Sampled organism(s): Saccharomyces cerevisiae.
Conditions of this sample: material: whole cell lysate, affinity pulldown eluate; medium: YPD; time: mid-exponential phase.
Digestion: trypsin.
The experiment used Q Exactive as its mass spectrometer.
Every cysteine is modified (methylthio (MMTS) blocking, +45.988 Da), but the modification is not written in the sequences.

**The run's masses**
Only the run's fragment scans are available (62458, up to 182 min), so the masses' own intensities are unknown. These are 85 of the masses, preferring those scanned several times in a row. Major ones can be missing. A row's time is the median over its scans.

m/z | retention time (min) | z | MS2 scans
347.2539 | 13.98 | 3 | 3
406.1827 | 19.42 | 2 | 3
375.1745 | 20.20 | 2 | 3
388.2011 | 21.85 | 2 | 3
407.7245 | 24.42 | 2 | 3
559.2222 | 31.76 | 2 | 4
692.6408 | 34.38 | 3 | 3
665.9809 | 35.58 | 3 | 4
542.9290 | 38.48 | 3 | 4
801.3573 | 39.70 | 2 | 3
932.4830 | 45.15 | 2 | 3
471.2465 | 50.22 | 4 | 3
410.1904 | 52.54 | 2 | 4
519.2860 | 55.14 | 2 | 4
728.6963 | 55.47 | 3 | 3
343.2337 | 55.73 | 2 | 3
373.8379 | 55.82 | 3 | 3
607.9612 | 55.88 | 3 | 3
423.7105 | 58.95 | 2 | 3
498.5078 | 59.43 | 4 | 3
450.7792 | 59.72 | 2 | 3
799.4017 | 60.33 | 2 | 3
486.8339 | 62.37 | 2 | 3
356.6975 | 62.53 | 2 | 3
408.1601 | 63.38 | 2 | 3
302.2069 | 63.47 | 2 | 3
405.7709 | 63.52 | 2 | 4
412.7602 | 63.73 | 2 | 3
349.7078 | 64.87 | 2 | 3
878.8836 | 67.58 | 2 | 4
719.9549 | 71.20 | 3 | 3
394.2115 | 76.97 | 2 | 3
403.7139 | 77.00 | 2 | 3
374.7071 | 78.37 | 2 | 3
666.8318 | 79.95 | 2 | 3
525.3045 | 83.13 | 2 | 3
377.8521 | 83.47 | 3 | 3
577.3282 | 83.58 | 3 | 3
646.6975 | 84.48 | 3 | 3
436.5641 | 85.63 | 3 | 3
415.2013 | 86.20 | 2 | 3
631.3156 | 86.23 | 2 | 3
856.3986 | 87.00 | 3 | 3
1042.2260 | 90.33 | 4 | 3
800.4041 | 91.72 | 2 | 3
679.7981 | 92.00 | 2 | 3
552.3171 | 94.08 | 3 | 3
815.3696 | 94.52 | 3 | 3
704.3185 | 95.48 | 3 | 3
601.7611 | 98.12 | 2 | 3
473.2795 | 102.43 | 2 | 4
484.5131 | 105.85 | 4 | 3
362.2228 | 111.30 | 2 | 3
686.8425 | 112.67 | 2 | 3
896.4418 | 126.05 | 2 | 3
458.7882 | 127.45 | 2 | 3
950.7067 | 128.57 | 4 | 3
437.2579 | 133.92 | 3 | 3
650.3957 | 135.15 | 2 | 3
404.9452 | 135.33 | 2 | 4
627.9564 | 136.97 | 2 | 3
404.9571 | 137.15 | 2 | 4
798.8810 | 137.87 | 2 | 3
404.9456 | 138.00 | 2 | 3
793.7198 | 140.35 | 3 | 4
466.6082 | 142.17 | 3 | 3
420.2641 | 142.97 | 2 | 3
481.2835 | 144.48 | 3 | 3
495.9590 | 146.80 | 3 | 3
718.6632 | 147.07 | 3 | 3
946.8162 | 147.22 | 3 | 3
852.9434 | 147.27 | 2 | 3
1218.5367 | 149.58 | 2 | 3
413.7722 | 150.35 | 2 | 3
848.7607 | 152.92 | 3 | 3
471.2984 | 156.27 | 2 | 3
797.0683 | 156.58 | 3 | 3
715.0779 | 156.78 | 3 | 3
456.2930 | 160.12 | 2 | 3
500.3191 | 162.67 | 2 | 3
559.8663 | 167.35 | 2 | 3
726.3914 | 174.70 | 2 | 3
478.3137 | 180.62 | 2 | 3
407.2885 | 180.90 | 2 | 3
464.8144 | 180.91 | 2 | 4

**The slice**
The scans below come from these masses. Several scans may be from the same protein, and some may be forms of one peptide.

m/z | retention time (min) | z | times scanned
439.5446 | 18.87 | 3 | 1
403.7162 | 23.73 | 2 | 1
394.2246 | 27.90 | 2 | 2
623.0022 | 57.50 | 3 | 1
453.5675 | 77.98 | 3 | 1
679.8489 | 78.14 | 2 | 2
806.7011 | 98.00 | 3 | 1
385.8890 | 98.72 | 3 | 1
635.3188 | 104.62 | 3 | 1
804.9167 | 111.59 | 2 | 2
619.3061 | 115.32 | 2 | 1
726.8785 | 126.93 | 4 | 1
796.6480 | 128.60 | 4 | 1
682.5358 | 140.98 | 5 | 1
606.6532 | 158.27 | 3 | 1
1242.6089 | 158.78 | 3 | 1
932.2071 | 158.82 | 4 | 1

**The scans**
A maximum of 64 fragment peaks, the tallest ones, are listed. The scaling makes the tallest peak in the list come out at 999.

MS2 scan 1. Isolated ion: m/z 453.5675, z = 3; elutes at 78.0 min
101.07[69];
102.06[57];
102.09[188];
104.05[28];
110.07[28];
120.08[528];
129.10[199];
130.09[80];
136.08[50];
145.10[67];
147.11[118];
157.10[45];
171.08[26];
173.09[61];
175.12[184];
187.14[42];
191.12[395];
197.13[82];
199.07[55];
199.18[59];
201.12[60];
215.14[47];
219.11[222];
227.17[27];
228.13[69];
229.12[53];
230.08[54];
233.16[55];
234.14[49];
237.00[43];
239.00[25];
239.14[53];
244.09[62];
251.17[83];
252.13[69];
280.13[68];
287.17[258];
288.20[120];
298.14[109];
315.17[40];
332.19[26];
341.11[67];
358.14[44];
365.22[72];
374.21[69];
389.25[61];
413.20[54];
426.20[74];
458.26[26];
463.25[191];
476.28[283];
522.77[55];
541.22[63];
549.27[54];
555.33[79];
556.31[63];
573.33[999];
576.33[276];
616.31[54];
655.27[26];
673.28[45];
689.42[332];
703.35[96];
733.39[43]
Likeliest peptide: ESVQDNLPSTIR
Certainty: 99%
Competing matches: n/a
Matched peaks:
101.07[69] (imm. Q);
102.06[57] (a1);
102.09[188] (unknown);
104.05[28] (unknown);
110.07[28] (unknown);
120.08[528] (unknown);
129.10[199] (unknown);
130.09[80] (unknown);
136.08[50] (unknown);
145.10[67] (unknown);
147.11[118] (unknown);
157.10[45] (unknown);
171.08[26] (unknown);
173.09[61] (unknown);
175.12[184] (y1);
187.14[42] (unknown);
191.12[395] (unknown);
197.13[82] (unknown);
199.07[55] (b2-18);
199.18[59] (unknown);
201.12[60] (unknown);
215.14[47] (unknown);
219.11[222] (unknown);
227.17[27] (unknown);
228.13[69] (unknown);
229.12[53] (unknown);
230.08[54] (unknown);
233.16[55] (unknown);
234.14[49] (unknown);
237.00[43] (unknown);
239.00[25] (unknown);
239.14[53] (unknown);
244.09[62] (unknown);
251.17[83] (unknown);
252.13[69] (unknown);
280.13[68] (unknown);
287.17[258] (y5^2);
288.20[120] (y2);
298.14[109] (b3-18);
315.17[40] (int(SVQ));
332.19[26] (unknown);
341.11[67] (unknown);
358.14[44] (int(QDN));
365.22[72] (unknown);
374.21[69] (unknown);
389.25[61] (y3);
413.20[54] (unknown);
426.20[74] (b4-18);
458.26[26] (unknown);
463.25[191] (unknown);
476.28[283] (y4);
522.77[55] (unknown);
541.22[63] (b5-18);
549.27[54] (unknown);
555.33[79] (y5-18);
556.31[63] (y5-17);
573.33[999] (y5);
576.33[276] (unknown);
616.31[54] (unknown);
655.27[26] (b6-18);
673.28[45] (b6);
689.42[332] (unknown);
703.35[96] (unknown);
733.39[43] (unknown)

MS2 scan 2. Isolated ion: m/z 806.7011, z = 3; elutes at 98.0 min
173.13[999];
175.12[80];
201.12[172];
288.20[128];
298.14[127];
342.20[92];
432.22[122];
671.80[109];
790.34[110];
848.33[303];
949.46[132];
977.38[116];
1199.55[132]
Likeliest peptide: SIEDVQEEVQGKVEGEDDGAER
Certainty: 60%
Competing matches: n/a
Matched peaks:
173.13[999] (a2);
175.12[80] (y1);
201.12[172] (b2);
288.20[128] (unknown);
298.14[127] (unknown);
342.20[92] (unknown);
432.22[122] (y4);
671.80[109] (unknown);
790.34[110] (unknown);
848.33[303] (y8);
949.46[132] (unknown);
977.38[116] (y9);
1199.55[132] (unknown)

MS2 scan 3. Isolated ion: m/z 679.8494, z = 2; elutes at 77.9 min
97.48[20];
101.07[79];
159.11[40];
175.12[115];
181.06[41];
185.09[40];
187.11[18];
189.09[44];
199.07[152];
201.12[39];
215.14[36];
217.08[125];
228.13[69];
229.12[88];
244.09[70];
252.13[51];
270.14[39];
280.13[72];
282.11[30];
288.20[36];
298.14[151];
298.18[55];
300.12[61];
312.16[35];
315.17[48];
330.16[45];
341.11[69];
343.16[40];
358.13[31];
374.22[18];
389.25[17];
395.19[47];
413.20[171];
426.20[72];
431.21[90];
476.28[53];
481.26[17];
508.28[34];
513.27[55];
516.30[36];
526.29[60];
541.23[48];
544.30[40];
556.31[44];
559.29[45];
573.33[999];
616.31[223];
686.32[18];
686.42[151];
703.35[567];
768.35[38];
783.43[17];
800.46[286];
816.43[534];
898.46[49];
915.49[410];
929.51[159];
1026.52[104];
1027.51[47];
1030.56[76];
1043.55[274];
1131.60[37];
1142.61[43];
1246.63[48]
Same neutral mass as scan 1, in a different charge state and at about the same time. Recurring here: scan 1's y1, y2, y3, y4 and y5.
Likeliest peptide: ESVQDNLPSTIR
Certainty: 99%
Competing matches: n/a
Matched peaks:
97.48[20] (unknown);
101.07[79] (imm. Q);
159.11[40] (int(SV-28));
175.12[115] (y1);
181.06[41] (unknown);
185.09[40] (int(PS));
187.11[18] (int(SV));
189.09[44] (a2);
199.07[152] (b2-18);
201.12[39] (unknown);
215.14[36] (int(TI));
217.08[125] (b2);
228.13[69] (int(VQ));
229.12[88] (unknown);
244.09[70] (int(QD));
252.13[51] (unknown);
270.14[39] (unknown);
280.13[72] (unknown);
282.11[30] (unknown);
288.20[36] (y2);
298.14[151] (b3-18);
298.18[55] (int(LPS));
300.12[61] (unknown);
312.16[35] (unknown);
315.17[48] (int(SVQ));
330.16[45] (unknown);
341.11[69] (unknown);
343.16[40] (int(VQD));
358.13[31] (int(QDN));
374.22[18] (unknown);
389.25[17] (y3);
395.19[47] (unknown);
413.20[171] (unknown);
426.20[72] (b4-18);
431.21[90] (unknown);
476.28[53] (y4);
481.26[17] (unknown);
508.28[34] (unknown);
513.27[55] (y9-18^2);
516.30[36] (unknown);
526.29[60] (unknown);
541.23[48] (b5-18);
544.30[40] (unknown);
556.31[44] (y5-17);
559.29[45] (unknown);
573.33[999] (y5);
616.31[223] (unknown);
686.32[18] (unknown);
686.42[151] (y6);
703.35[567] (unknown);
768.35[38] (b7-18);
783.43[17] (y7-17);
800.46[286] (y7);
816.43[534] (unknown);
898.46[49] (y8-17);
915.49[410] (y8);
929.51[159] (unknown);
1026.52[104] (y9-17);
1027.51[47] (unknown);
1030.56[76] (unknown);
1043.55[274] (y9);
1131.60[37] (unknown);
1142.61[43] (y10);
1246.63[48] (unknown)
Probably co-isolated: IDTTLLSGGQAQR (2+, m/z 680.37): b2 = 229.12, b3 = 330.16, y3 = 374.22, b4 = 431.21, b5 = 544.30, y5 = 559.29, y6 = 616.31, y7 = 703.35, y8 = 816.43, y9 = 929.51, y10 = 1030.56

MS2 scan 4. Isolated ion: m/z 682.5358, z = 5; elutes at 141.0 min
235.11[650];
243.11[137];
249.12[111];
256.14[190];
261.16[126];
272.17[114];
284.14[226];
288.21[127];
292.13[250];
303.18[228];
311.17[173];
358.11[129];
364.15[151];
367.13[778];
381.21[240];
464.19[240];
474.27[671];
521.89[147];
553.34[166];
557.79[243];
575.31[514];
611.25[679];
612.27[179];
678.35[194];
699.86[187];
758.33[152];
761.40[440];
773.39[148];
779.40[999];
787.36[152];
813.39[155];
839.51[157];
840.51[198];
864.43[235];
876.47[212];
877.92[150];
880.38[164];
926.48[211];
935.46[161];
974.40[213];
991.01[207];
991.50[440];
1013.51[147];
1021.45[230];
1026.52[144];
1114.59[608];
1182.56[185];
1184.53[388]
Likeliest peptide: HDNPFFTDLNQVLIEDELKN[+0.9840]HDKNELNR
Certainty: 30%
Competing matches: HDNPFFTDLNQVLIEDELKNHDKNELN[+0.9840]R (confidence 30%); HDNPFFTDLNQVLIEDELKNHDKN[+0.9840]ELNR (confidence 25%)
Matched peaks, assuming the first:
235.11[650] (unknown);
243.11[137] (unknown);
249.12[111] (unknown);
256.14[190] (unknown);
261.16[126] (unknown);
272.17[114] (unknown);
284.14[226] (unknown);
288.21[127] (unknown);
292.13[250] (unknown);
303.18[228] (unknown);
311.17[173] (unknown);
358.11[129] (unknown);
364.15[151] (unknown);
367.13[778] (b3);
381.21[240] (unknown);
464.19[240] (b4);
474.27[671] (unknown);
521.89[147] (unknown);
553.34[166] (unknown);
557.79[243] (unknown);
575.31[514] (unknown);
611.25[679] (b5);
612.27[179] (unknown);
678.35[194] (unknown);
699.86[187] (unknown);
758.33[152] (b6);
761.40[440] (unknown);
773.39[148] (unknown);
779.40[999] (unknown);
787.36[152] (unknown);
813.39[155] (y13^2);
839.51[157] (unknown);
840.51[198] (unknown);
864.43[235] (unknown);
876.47[212] (unknown);
877.92[150] (y14^2);
880.38[164] (unknown);
926.48[211] (unknown);
935.46[161] (unknown);
974.40[213] (b8);
991.01[207] (y16^2);
991.50[440] (unknown);
1013.51[147] (unknown);
1021.45[230] (unknown);
1026.52[144] (unknown);
1114.59[608] (unknown);
1182.56[185] (unknown);
1184.53[388] (unknown)

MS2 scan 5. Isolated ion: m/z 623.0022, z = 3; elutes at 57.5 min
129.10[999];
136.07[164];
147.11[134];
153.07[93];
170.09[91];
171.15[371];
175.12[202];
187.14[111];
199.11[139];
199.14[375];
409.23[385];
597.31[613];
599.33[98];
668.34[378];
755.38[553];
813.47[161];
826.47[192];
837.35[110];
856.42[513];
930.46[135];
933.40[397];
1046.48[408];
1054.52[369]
Likeliest peptide: LKEEVLTPTTSASTPHR
Certainty: 98%
Competing matches: n/a
Matched peaks:
129.10[999] (unknown);
136.07[164] (unknown);
147.11[134] (unknown);
153.07[93] (unknown);
170.09[91] (unknown);
171.15[371] (unknown);
175.12[202] (y1);
187.14[111] (unknown);
199.11[139] (int(TP));
199.14[375] (unknown);
409.23[385] (y3);
597.31[613] (y5);
599.33[98] (b5);
668.34[378] (y6);
755.38[553] (y7);
813.47[161] (b7);
826.47[192] (unknown);
837.35[110] (unknown);
856.42[513] (y8);
930.46[135] (unknown);
933.40[397] (unknown);
1046.48[408] (unknown);
1054.52[369] (y10)

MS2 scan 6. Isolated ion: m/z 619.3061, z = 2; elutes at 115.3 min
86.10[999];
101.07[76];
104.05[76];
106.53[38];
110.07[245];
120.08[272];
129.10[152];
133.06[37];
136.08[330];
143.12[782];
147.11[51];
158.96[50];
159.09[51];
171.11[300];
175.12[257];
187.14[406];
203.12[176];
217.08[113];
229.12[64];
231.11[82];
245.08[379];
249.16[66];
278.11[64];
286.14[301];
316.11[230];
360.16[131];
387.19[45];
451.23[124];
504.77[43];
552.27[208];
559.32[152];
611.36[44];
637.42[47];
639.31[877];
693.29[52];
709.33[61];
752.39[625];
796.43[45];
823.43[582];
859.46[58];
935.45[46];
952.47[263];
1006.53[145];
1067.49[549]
Likeliest peptide: GLDEALSTFER
Certainty: 99%
Competing matches: n/a
Matched peaks:
86.10[999] (imm. L/I);
101.07[76] (unknown);
104.05[76] (unknown);
106.53[38] (unknown);
110.07[245] (unknown);
120.08[272] (imm. F);
129.10[152] (unknown);
133.06[37] (unknown);
136.08[330] (unknown);
143.12[782] (a2);
147.11[51] (unknown);
158.96[50] (unknown);
159.09[51] (unknown);
171.11[300] (b2);
175.12[257] (y1);
187.14[406] (unknown);
203.12[176] (unknown);
217.08[113] (int(DE-28));
229.12[64] (int(LD));
231.11[82] (unknown);
245.08[379] (int(DE));
249.16[66] (unknown);
278.11[64] (unknown);
286.14[301] (b3);
316.11[230] (int(DEA));
360.16[131] (unknown);
387.19[45] (unknown);
451.23[124] (y3);
504.77[43] (unknown);
552.27[208] (y4);
559.32[152] (unknown);
611.36[44] (unknown);
637.42[47] (unknown);
639.31[877] (y5);
693.29[52] (unknown);
709.33[61] (unknown);
752.39[625] (y6);
796.43[45] (unknown);
823.43[582] (y7);
859.46[58] (unknown);
935.45[46] (unknown);
952.47[263] (y8);
1006.53[145] (unknown);
1067.49[549] (y9)

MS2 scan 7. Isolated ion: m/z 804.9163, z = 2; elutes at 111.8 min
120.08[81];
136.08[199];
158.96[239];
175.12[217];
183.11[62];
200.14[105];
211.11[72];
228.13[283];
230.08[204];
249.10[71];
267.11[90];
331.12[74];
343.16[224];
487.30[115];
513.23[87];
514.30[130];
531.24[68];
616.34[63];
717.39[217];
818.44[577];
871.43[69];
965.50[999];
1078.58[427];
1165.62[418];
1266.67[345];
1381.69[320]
Likeliest peptide: INDTSLFTTEQLAR
Certainty: 99%
Competing matches: n/a
Matched peaks:
120.08[81] (imm. F);
136.08[199] (unknown);
158.96[239] (unknown);
175.12[217] (y1);
183.11[62] (unknown);
200.14[105] (a2);
211.11[72] (b2-17);
228.13[283] (b2);
230.08[204] (int(ND));
249.10[71] (unknown);
267.11[90] (unknown);
331.12[74] (int(NDT));
343.16[224] (b3);
487.30[115] (y4);
513.23[87] (b5-18);
514.30[130] (unknown);
531.24[68] (b5);
616.34[63] (y5);
717.39[217] (y6);
818.44[577] (y7);
871.43[69] (unknown);
965.50[999] (y8);
1078.58[427] (y9);
1165.62[418] (y10);
1266.67[345] (y11);
1381.69[320] (y12)

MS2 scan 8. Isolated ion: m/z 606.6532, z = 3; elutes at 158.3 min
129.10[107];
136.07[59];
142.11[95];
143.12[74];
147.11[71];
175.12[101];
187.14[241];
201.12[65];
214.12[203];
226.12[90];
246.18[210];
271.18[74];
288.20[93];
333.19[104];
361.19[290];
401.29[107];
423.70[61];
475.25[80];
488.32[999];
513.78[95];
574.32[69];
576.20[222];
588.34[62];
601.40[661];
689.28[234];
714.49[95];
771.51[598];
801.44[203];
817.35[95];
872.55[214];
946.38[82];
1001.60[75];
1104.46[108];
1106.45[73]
Likeliest peptide: AACHFLQETGLLSIIR
Certainty: 99%
Competing matches: n/a
Matched peaks:
129.10[107] (unknown);
136.07[59] (unknown);
142.11[95] (unknown);
143.12[74] (unknown);
147.11[71] (unknown);
175.12[101] (y1);
187.14[241] (unknown);
201.12[65] (int(LS));
214.12[203] (unknown);
226.12[90] (unknown);
246.18[210] (unknown);
271.18[74] (y2-17);
288.20[93] (y2);
333.19[104] (unknown);
361.19[290] (unknown);
401.29[107] (y3);
423.70[61] (unknown);
475.25[80] (unknown);
488.32[999] (y4);
513.78[95] (unknown);
574.32[69] (unknown);
576.20[222] (b5);
588.34[62] (unknown);
601.40[661] (y5);
689.28[234] (b6);
714.49[95] (y6);
771.51[598] (y7);
801.44[203] (unknown);
817.35[95] (b7);
872.55[214] (y8);
946.38[82] (b8);
1001.60[75] (y9);
1104.46[108] (b10);
1106.45[73] (unknown)

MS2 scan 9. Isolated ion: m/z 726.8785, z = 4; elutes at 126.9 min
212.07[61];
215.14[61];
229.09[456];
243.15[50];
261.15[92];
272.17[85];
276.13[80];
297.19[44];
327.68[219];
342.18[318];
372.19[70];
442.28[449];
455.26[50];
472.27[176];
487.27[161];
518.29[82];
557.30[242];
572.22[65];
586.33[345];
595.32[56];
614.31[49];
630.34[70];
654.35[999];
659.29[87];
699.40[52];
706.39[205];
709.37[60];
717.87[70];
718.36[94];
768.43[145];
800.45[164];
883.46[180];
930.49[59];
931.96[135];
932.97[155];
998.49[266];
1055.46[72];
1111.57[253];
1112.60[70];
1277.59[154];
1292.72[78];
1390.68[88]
Likeliest peptide: IMNKVPAITSHVPTDEELFQPN[+0.9840]GIPR
Certainty: 90%
Competing matches: n/a
Matched peaks:
212.07[61] (unknown);
215.14[61] (int(IT));
229.09[456] (unknown);
243.15[50] (int(NK));
261.15[92] (unknown);
272.17[85] (y2);
276.13[80] (int(FQ));
297.19[44] (unknown);
327.68[219] (y6^2);
342.18[318] (unknown);
372.19[70] (unknown);
442.28[449] (y4);
455.26[50] (unknown);
472.27[176] (unknown);
487.27[161] (b4);
518.29[82] (unknown);
557.30[242] (y5);
572.22[65] (int(PTDEE));
586.33[345] (b5);
595.32[56] (unknown);
614.31[49] (unknown);
630.34[70] (unknown);
654.35[999] (y6);
659.29[87] (unknown);
699.40[52] (unknown);
706.39[205] (unknown);
709.37[60] (unknown);
717.87[70] (unknown);
718.36[94] (unknown);
768.43[145] (unknown);
800.45[164] (unknown);
883.46[180] (unknown);
930.49[59] (unknown);
931.96[135] (b17^2);
932.97[155] (unknown);
998.49[266] (unknown);
1055.46[72] (unknown);
1111.57[253] (unknown);
1112.60[70] (unknown);
1277.59[154] (unknown);
1292.72[78] (unknown);
1390.68[88] (unknown)

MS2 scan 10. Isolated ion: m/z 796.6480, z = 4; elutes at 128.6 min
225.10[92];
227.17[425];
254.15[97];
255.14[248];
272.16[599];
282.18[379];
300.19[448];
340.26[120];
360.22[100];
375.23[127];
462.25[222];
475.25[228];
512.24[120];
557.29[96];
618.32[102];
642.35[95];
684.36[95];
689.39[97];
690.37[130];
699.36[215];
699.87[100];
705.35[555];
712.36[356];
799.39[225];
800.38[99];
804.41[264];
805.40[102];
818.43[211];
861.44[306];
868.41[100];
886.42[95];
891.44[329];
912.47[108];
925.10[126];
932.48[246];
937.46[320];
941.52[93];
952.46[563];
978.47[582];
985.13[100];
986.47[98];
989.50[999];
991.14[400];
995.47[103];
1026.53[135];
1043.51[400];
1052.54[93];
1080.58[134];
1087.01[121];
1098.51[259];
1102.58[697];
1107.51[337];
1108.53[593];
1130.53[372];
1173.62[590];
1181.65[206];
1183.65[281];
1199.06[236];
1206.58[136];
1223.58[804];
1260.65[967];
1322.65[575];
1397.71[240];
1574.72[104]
Likeliest peptide: VLSLSSSLHSSPN[+0.9840]NSGFAHSALGNLSNESLR
Certainty: 90%
Competing matches: VLSLSSSLHSSPNN[+0.9840]SGFAHSALGNLSNESLR (confidence 5%)
Matched peaks, assuming the first:
225.10[92] (int(HS));
227.17[425] (unknown);
254.15[97] (int(SAL-18));
255.14[248] (unknown);
272.16[599] (int(SAL));
282.18[379] (b3-18);
300.19[448] (b3);
340.26[120] (unknown);
360.22[100] (unknown);
375.23[127] (y3);
462.25[222] (unknown);
475.25[228] (unknown);
512.24[120] (unknown);
557.29[96] (unknown);
618.32[102] (y5);
642.35[95] (unknown);
684.36[95] (unknown);
689.39[97] (unknown);
690.37[130] (y13-18^2);
699.36[215] (y13^2);
699.87[100] (unknown);
705.35[555] (y6);
712.36[356] (unknown);
799.39[225] (y15-18^2);
800.38[99] (unknown);
804.41[264] (unknown);
805.40[102] (unknown);
818.43[211] (y7);
861.44[306] (unknown);
868.41[100] (unknown);
886.42[95] (unknown);
891.44[329] (unknown);
912.47[108] (unknown);
925.10[126] (unknown);
932.48[246] (y8);
937.46[320] (y18^2);
941.52[93] (unknown);
952.46[563] (unknown);
978.47[582] (unknown);
985.13[100] (unknown);
986.47[98] (y19-17^2);
989.50[999] (y9);
991.14[400] (y29^3);
995.47[103] (unknown);
1026.53[135] (unknown);
1043.51[400] (y20^2);
1052.54[93] (unknown);
1080.58[134] (b11-18);
1087.01[121] (y21^2);
1098.51[259] (unknown);
1102.58[697] (y10);
1107.51[337] (unknown);
1108.53[593] (unknown);
1130.53[372] (y22^2);
1173.62[590] (y11);
1181.65[206] (unknown);
1183.65[281] (unknown);
1199.06[236] (y23^2);
1206.58[136] (unknown);
1223.58[804] (unknown);
1260.65[967] (y12);
1322.65[575] (unknown);
1397.71[240] (y13);
1574.72[104] (unknown)

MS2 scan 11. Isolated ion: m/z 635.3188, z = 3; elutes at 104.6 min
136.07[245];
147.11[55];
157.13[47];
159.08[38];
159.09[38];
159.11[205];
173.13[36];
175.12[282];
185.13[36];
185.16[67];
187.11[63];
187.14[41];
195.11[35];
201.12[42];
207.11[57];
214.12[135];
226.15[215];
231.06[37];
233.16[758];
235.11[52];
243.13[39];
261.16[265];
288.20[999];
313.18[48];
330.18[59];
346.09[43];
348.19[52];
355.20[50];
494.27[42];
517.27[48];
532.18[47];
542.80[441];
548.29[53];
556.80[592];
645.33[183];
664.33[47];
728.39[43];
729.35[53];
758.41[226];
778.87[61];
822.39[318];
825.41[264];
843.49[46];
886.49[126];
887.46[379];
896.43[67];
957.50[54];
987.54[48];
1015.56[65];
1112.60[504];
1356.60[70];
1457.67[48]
Likeliest peptide: IFSVDDDPKEIQNDIR
Certainty: 99%
Competing matches: n/a
Matched peaks:
136.07[245] (unknown);
147.11[55] (unknown);
157.13[47] (unknown);
159.08[38] (unknown);
159.09[38] (unknown);
159.11[205] (int(SV-28));
173.13[36] (unknown);
175.12[282] (y1);
185.13[36] (unknown);
185.16[67] (unknown);
187.11[63] (int(SV));
187.14[41] (unknown);
195.11[35] (unknown);
201.12[42] (unknown);
207.11[57] (int(FS-28));
214.12[135] (unknown);
226.15[215] (int(PK));
231.06[37] (int(DD));
233.16[758] (a2);
235.11[52] (int(FS));
243.13[39] (int(EI));
261.16[265] (b2);
288.20[999] (y2);
313.18[48] (unknown);
330.18[59] (b3-18);
346.09[43] (int(DDD));
348.19[52] (b3);
355.20[50] (int(PKE));
494.27[42] (unknown);
517.27[48] (y4);
532.18[47] (unknown);
542.80[441] (unknown);
548.29[53] (y9-17^2);
556.80[592] (y9^2);
645.33[183] (y5);
664.33[47] (unknown);
728.39[43] (unknown);
729.35[53] (y12^2);
758.41[226] (y6);
778.87[61] (y13^2);
822.39[318] (y14^2);
825.41[264] (unknown);
843.49[46] (unknown);
886.49[126] (unknown);
887.46[379] (y7);
896.43[67] (unknown);
957.50[54] (unknown);
987.54[48] (unknown);
1015.56[65] (y8);
1112.60[504] (y9);
1356.60[70] (unknown);
1457.67[48] (y12)

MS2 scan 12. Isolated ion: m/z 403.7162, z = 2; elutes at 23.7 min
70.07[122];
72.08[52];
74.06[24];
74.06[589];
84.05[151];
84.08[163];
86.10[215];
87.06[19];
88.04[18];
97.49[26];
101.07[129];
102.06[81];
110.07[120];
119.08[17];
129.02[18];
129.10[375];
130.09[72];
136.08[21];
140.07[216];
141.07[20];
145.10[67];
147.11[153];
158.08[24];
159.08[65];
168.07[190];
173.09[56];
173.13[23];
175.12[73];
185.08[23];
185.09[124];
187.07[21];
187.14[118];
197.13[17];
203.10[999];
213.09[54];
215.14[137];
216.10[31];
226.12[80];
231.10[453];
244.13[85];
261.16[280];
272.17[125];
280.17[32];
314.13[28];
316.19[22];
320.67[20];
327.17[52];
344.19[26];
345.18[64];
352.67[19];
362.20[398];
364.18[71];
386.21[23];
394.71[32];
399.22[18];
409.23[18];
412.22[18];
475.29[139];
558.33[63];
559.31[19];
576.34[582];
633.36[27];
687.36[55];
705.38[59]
Likeliest peptide: TETLTNK
Certainty: 99%
Competing matches: n/a
Matched peaks:
70.07[122] (unknown);
72.08[52] (unknown);
74.06[24] (unknown);
74.06[589] (a1);
84.05[151] (imm. E-18);
84.08[163] (imm. K-17);
86.10[215] (imm. L/I);
87.06[19] (imm. N);
88.04[18] (unknown);
97.49[26] (unknown);
101.07[129] (unknown);
102.06[81] (imm. E);
110.07[120] (unknown);
119.08[17] (unknown);
129.02[18] (unknown);
129.10[375] (y1-18);
130.09[72] (y1-17);
136.08[21] (unknown);
140.07[216] (unknown);
141.07[20] (unknown);
145.10[67] (unknown);
147.11[153] (y1);
158.08[24] (unknown);
159.08[65] (unknown);
168.07[190] (unknown);
173.09[56] (unknown);
173.13[23] (unknown);
175.12[73] (unknown);
185.08[23] (unknown);
185.09[124] (unknown);
187.07[21] (unknown);
187.14[118] (int(TL-28));
197.13[17] (int(TL-18));
203.10[999] (a2);
213.09[54] (b2-18);
215.14[137] (int(TL));
216.10[31] (int(TN));
226.12[80] (unknown);
231.10[453] (b2);
244.13[85] (y2-17);
261.16[280] (y2);
272.17[125] (unknown);
280.17[32] (unknown);
314.13[28] (b3-18);
316.19[22] (int(TLT));
320.67[20] (unknown);
327.17[52] (unknown);
344.19[26] (y3-18);
345.18[64] (y3-17);
352.67[19] (unknown);
362.20[398] (y3);
364.18[71] (unknown);
386.21[23] (unknown);
394.71[32] (p-18^2);
399.22[18] (unknown);
409.23[18] (unknown);
412.22[18] (unknown);
475.29[139] (y4);
558.33[63] (y5-18);
559.31[19] (y5-17);
576.34[582] (y5);
633.36[27] (unknown);
687.36[55] (y6-18);
705.38[59] (y6)

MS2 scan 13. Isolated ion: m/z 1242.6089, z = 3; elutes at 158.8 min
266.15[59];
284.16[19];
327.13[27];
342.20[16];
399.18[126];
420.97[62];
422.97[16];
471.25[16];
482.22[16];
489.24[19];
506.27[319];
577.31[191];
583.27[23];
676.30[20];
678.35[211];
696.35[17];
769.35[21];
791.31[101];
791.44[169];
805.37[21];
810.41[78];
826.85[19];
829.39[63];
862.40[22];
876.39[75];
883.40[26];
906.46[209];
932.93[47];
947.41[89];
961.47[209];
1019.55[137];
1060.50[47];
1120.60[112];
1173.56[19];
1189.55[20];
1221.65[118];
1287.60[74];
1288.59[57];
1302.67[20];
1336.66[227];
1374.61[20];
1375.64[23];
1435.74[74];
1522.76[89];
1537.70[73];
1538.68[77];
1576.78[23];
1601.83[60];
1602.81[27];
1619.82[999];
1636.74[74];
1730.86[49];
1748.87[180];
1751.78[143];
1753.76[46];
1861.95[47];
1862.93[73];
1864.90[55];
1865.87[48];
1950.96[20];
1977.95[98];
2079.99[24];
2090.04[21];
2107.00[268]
Likeliest peptide: VNEDSFLRPNDSYVDLLEPSVDTTIDITAPYAR
Certainty: 99%
Competing matches: n/a
Matched peaks:
266.15[59] (int(PSV-18));
284.16[19] (int(PSV));
327.13[27] (int(PND));
342.20[16] (int(DLL));
399.18[126] (int(PSVD));
420.97[62] (unknown);
422.97[16] (unknown);
471.25[16] (int(DLLE));
482.22[16] (unknown);
489.24[19] (y4-17);
506.27[319] (y4);
577.31[191] (y5);
583.27[23] (unknown);
676.30[20] (int(PNDSYV));
678.35[211] (y6);
696.35[17] (unknown);
769.35[21] (b13^2);
791.31[101] (unknown);
791.44[169] (y7);
805.37[21] (b7);
810.41[78] (y15^2);
826.85[19] (unknown);
829.39[63] (unknown);
862.40[22] (unknown);
876.39[75] (b15^2);
883.40[26] (unknown);
906.46[209] (y8);
932.93[47] (b16^2);
947.41[89] (unknown);
961.47[209] (b8);
1019.55[137] (y9);
1060.50[47] (unknown);
1120.60[112] (y10);
1173.56[19] (unknown);
1189.55[20] (unknown);
1221.65[118] (y11);
1287.60[74] (b11);
1288.59[57] (unknown);
1302.67[20] (unknown);
1336.66[227] (y12);
1374.61[20] (b12);
1375.64[23] (unknown);
1435.74[74] (y13);
1522.76[89] (y14);
1537.70[73] (b13);
1538.68[77] (unknown);
1576.78[23] (unknown);
1601.83[60] (y15-18);
1602.81[27] (y15-17);
1619.82[999] (y15);
1636.74[74] (b14);
1730.86[49] (y16-18);
1748.87[180] (y16);
1751.78[143] (b15);
1753.76[46] (unknown);
1861.95[47] (y17);
1862.93[73] (y17+i);
1864.90[55] (unknown);
1865.87[48] (unknown);
1950.96[20] (unknown);
1977.95[98] (b17);
2079.99[24] (unknown);
2090.04[21] (y19);
2107.00[268] (b18)

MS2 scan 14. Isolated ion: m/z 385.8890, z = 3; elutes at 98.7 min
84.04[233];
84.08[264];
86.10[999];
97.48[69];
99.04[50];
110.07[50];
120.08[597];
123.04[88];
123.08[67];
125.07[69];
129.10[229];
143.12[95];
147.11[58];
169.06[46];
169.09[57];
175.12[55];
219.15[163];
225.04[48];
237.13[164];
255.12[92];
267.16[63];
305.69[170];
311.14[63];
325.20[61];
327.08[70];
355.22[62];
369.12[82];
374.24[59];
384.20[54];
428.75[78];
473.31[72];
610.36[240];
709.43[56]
Likeliest peptide: EGLFVHVLNK
Certainty: 99%
Competing matches: n/a
Matched peaks:
84.04[233] (imm. E-18);
84.08[264] (imm. K-17);
86.10[999] (imm. L/I);
97.48[69] (unknown);
99.04[50] (unknown);
110.07[50] (imm. H);
120.08[597] (imm. F);
123.04[88] (unknown);
123.08[67] (unknown);
125.07[69] (unknown);
129.10[229] (y1-18);
143.12[95] (unknown);
147.11[58] (y1);
169.06[46] (b2-18);
169.09[57] (unknown);
175.12[55] (unknown);
219.15[163] (unknown);
225.04[48] (unknown);
237.13[164] (int(VH));
255.12[92] (unknown);
267.16[63] (unknown);
305.69[170] (y5^2);
311.14[63] (unknown);
325.20[61] (unknown);
327.08[70] (unknown);
355.22[62] (y6^2);
369.12[82] (unknown);
374.24[59] (y3);
384.20[54] (int(FVH));
428.75[78] (y7^2);
473.31[72] (y4);
610.36[240] (y5);
709.43[56] (y6)

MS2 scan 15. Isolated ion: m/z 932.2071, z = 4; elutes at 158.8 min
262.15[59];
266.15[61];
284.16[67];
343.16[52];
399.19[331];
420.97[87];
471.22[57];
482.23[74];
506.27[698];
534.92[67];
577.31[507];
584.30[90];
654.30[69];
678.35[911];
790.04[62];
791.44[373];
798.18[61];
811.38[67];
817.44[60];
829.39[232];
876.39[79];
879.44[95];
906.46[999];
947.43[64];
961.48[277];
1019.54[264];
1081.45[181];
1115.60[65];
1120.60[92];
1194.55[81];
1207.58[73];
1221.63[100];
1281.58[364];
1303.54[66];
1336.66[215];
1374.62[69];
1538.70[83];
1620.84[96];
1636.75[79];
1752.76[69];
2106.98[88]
Same neutral mass as scan 13, at another charge and at about the same time. The peaks in common include that scan's y5, y6, y7, y8, y9, y10, y11 and y12.
Likeliest peptide: VNEDSFLRPNDSYVDLLEPSVDTTIDITAPYAR
Certainty: 90%
Competing matches: n/a
Matched peaks:
262.15[59] (unknown);
266.15[61] (int(PSV-18));
284.16[67] (int(PSV));
343.16[52] (b3);
399.19[331] (int(PSVD));
420.97[87] (unknown);
471.22[57] (unknown);
482.23[74] (unknown);
506.27[698] (y4);
534.92[67] (unknown);
577.31[507] (y5);
584.30[90] (unknown);
654.30[69] (unknown);
678.35[911] (y6);
790.04[62] (unknown);
791.44[373] (y7);
798.18[61] (unknown);
811.38[67] (unknown);
817.44[60] (unknown);
829.39[232] (unknown);
876.39[79] (b15^2);
879.44[95] (unknown);
906.46[999] (y8);
947.43[64] (unknown);
961.48[277] (b8);
1019.54[264] (y9);
1081.45[181] (unknown);
1115.60[65] (unknown);
1120.60[92] (y10);
1194.55[81] (unknown);
1207.58[73] (unknown);
1221.63[100] (y11);
1281.58[364] (unknown);
1303.54[66] (unknown);
1336.66[215] (y12);
1374.62[69] (b12);
1538.70[83] (unknown);
1620.84[96] (unknown);
1636.75[79] (b14);
1752.76[69] (unknown);
2106.98[88] (b18)

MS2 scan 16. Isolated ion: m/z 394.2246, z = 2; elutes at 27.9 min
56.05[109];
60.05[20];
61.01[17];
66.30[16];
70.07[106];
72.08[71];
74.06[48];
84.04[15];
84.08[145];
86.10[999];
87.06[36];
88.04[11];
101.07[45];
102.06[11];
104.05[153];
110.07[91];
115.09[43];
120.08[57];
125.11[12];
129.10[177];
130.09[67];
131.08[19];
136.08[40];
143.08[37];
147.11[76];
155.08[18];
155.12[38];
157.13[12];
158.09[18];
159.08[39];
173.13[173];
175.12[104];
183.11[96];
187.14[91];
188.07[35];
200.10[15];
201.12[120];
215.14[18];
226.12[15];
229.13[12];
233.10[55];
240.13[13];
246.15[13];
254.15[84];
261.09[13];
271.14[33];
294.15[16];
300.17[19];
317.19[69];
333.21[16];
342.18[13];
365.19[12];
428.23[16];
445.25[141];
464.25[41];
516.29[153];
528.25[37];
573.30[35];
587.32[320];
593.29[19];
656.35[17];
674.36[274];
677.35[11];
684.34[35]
Likeliest peptide: LSAAQAAR
Certainty: 99%
Competing matches: n/a
Matched peaks:
56.05[109] (unknown);
60.05[20] (imm. S);
61.01[17] (unknown);
66.30[16] (unknown);
70.07[106] (unknown);
72.08[71] (unknown);
74.06[48] (unknown);
84.04[15] (imm. Q-17);
84.08[145] (unknown);
86.10[999] (imm. L/I);
87.06[36] (unknown);
88.04[11] (unknown);
101.07[45] (imm. Q);
102.06[11] (unknown);
104.05[153] (unknown);
110.07[91] (unknown);
115.09[43] (int(AA-28));
120.08[57] (unknown);
125.11[12] (unknown);
129.10[177] (unknown);
130.09[67] (unknown);
131.08[19] (int(SA-28));
136.08[40] (unknown);
143.08[37] (int(AA));
147.11[76] (unknown);
155.08[18] (unknown);
155.12[38] (unknown);
157.13[12] (unknown);
158.09[18] (y1-17);
159.08[39] (int(SA));
173.13[173] (a2);
175.12[104] (y1);
183.11[96] (b2-18);
187.14[91] (unknown);
188.07[35] (unknown);
200.10[15] (int(AQ));
201.12[120] (b2);
215.14[18] (unknown);
226.12[15] (unknown);
229.13[12] (y2-17);
233.10[55] (unknown);
240.13[13] (unknown);
246.15[13] (y2);
254.15[84] (b3-18);
261.09[13] (unknown);
271.14[33] (int(AAQ));
294.15[16] (unknown);
300.17[19] (y3-17);
317.19[69] (y3);
333.21[16] (unknown);
342.18[13] (int(AAQA));
365.19[12] (unknown);
428.23[16] (unknown);
445.25[141] (y4);
464.25[41] (unknown);
516.29[153] (y5);
528.25[37] (unknown);
573.30[35] (unknown);
587.32[320] (y6);
593.29[19] (unknown);
656.35[17] (y7-18);
674.36[274] (y7);
677.35[11] (unknown);
684.34[35] (unknown)

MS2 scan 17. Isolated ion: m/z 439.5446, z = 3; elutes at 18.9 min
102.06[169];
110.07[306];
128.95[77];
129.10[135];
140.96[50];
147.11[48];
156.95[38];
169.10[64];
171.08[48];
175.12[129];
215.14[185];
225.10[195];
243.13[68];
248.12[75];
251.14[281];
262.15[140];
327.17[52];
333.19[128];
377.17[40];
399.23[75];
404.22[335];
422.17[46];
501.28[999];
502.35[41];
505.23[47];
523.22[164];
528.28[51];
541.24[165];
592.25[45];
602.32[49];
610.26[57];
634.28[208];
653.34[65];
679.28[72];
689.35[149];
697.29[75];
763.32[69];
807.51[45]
Likeliest peptide: HSTNTSSTPASAR
Certainty: 99%
Competing matches: n/a
Matched peaks:
102.06[169] (unknown);
110.07[306] (imm. H);
128.95[77] (unknown);
129.10[135] (unknown);
140.96[50] (unknown);
147.11[48] (unknown);
156.95[38] (unknown);
169.10[64] (int(PA));
171.08[48] (unknown);
175.12[129] (y1);
215.14[185] (unknown);
225.10[195] (b2);
243.13[68] (unknown);
248.12[75] (unknown);
251.14[281] (y5^2);
262.15[140] (unknown);
327.17[52] (unknown);
333.19[128] (y3);
377.17[40] (unknown);
399.23[75] (unknown);
404.22[335] (y4);
422.17[46] (b4-18);
501.28[999] (y5);
502.35[41] (unknown);
505.23[47] (unknown);
523.22[164] (b5-18);
528.28[51] (unknown);
541.24[165] (b5);
592.25[45] (unknown);
602.32[49] (y6);
610.26[57] (b6-18);
634.28[208] (unknown);
653.34[65] (unknown);
679.28[72] (unknown);
689.35[149] (y7);
697.29[75] (b7-18);
763.32[69] (unknown);
807.51[45] (unknown)

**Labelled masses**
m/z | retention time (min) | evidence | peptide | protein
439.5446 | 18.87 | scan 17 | HSTNTSSTPASAR | ALY2
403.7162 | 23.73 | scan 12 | TETLTNK | ALY2
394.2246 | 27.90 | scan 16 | LSAAQAAR | CMP2
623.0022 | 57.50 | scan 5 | LKEEVLTPTTSASTPHR | VNX1
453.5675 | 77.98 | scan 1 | ESVQDNLPSTIR | ALY2
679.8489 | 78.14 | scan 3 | ESVQDNLPSTIR | ALY2
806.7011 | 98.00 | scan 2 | SIEDVQEEVQGKVEGEDDGAER (uncertain) | COG8, if the peptide is right
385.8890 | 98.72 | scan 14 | EGLFVHVLNK | IML1
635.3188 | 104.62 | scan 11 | IFSVDDDPKEIQNDIR | VNX1
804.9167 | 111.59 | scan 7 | INDTSLFTTEQLAR | COG8
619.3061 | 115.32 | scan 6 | GLDEALSTFER | CMP2
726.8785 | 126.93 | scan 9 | IMNKVPAITSHVPTDEELFQPN[+0.9840]GIPR | CMP2
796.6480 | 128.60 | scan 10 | VLSLSSSLHSSPN[+0.9840]NSGFAHSALGNLSNESLR (site uncertain) | ALY2
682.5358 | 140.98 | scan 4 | HDNPFFTDLNQVLIEDELKN[+0.9840]HDKNELNR (site uncertain) | ALY2
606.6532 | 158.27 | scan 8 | AACHFLQETGLLSIIR | CMP2
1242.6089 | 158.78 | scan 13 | VNEDSFLRPNDSYVDLLEPSVDTTIDITAPYAR | ALY2
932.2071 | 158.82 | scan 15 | VNEDSFLRPNDSYVDLLEPSVDTTIDITAPYAR | ALY2

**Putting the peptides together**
- Scans 1, 3, 4, 10, 12, 13, 15 and 17: 6 peptides of Arrestin-related trafficking adapter 3 (ALY2, P47029). These scans cover residues 801-831, 837-889 and 913-952 of its 1046 residues.
- Scans 5 and 11: 2 peptides of Low affinity vacuolar monovalent cation/H(+) antiporter (VNX1, P42839). These scans cover residues 20-52 of its 908 residues.
- Scans 6, 8, 9 and 16: 4 peptides of Serine/threonine-protein phosphatase 2B catalytic subunit A2 (CMP2, P14747). These scans cover residues 71-96, 110-117, 342-357 and 551-561 of its 604 residues.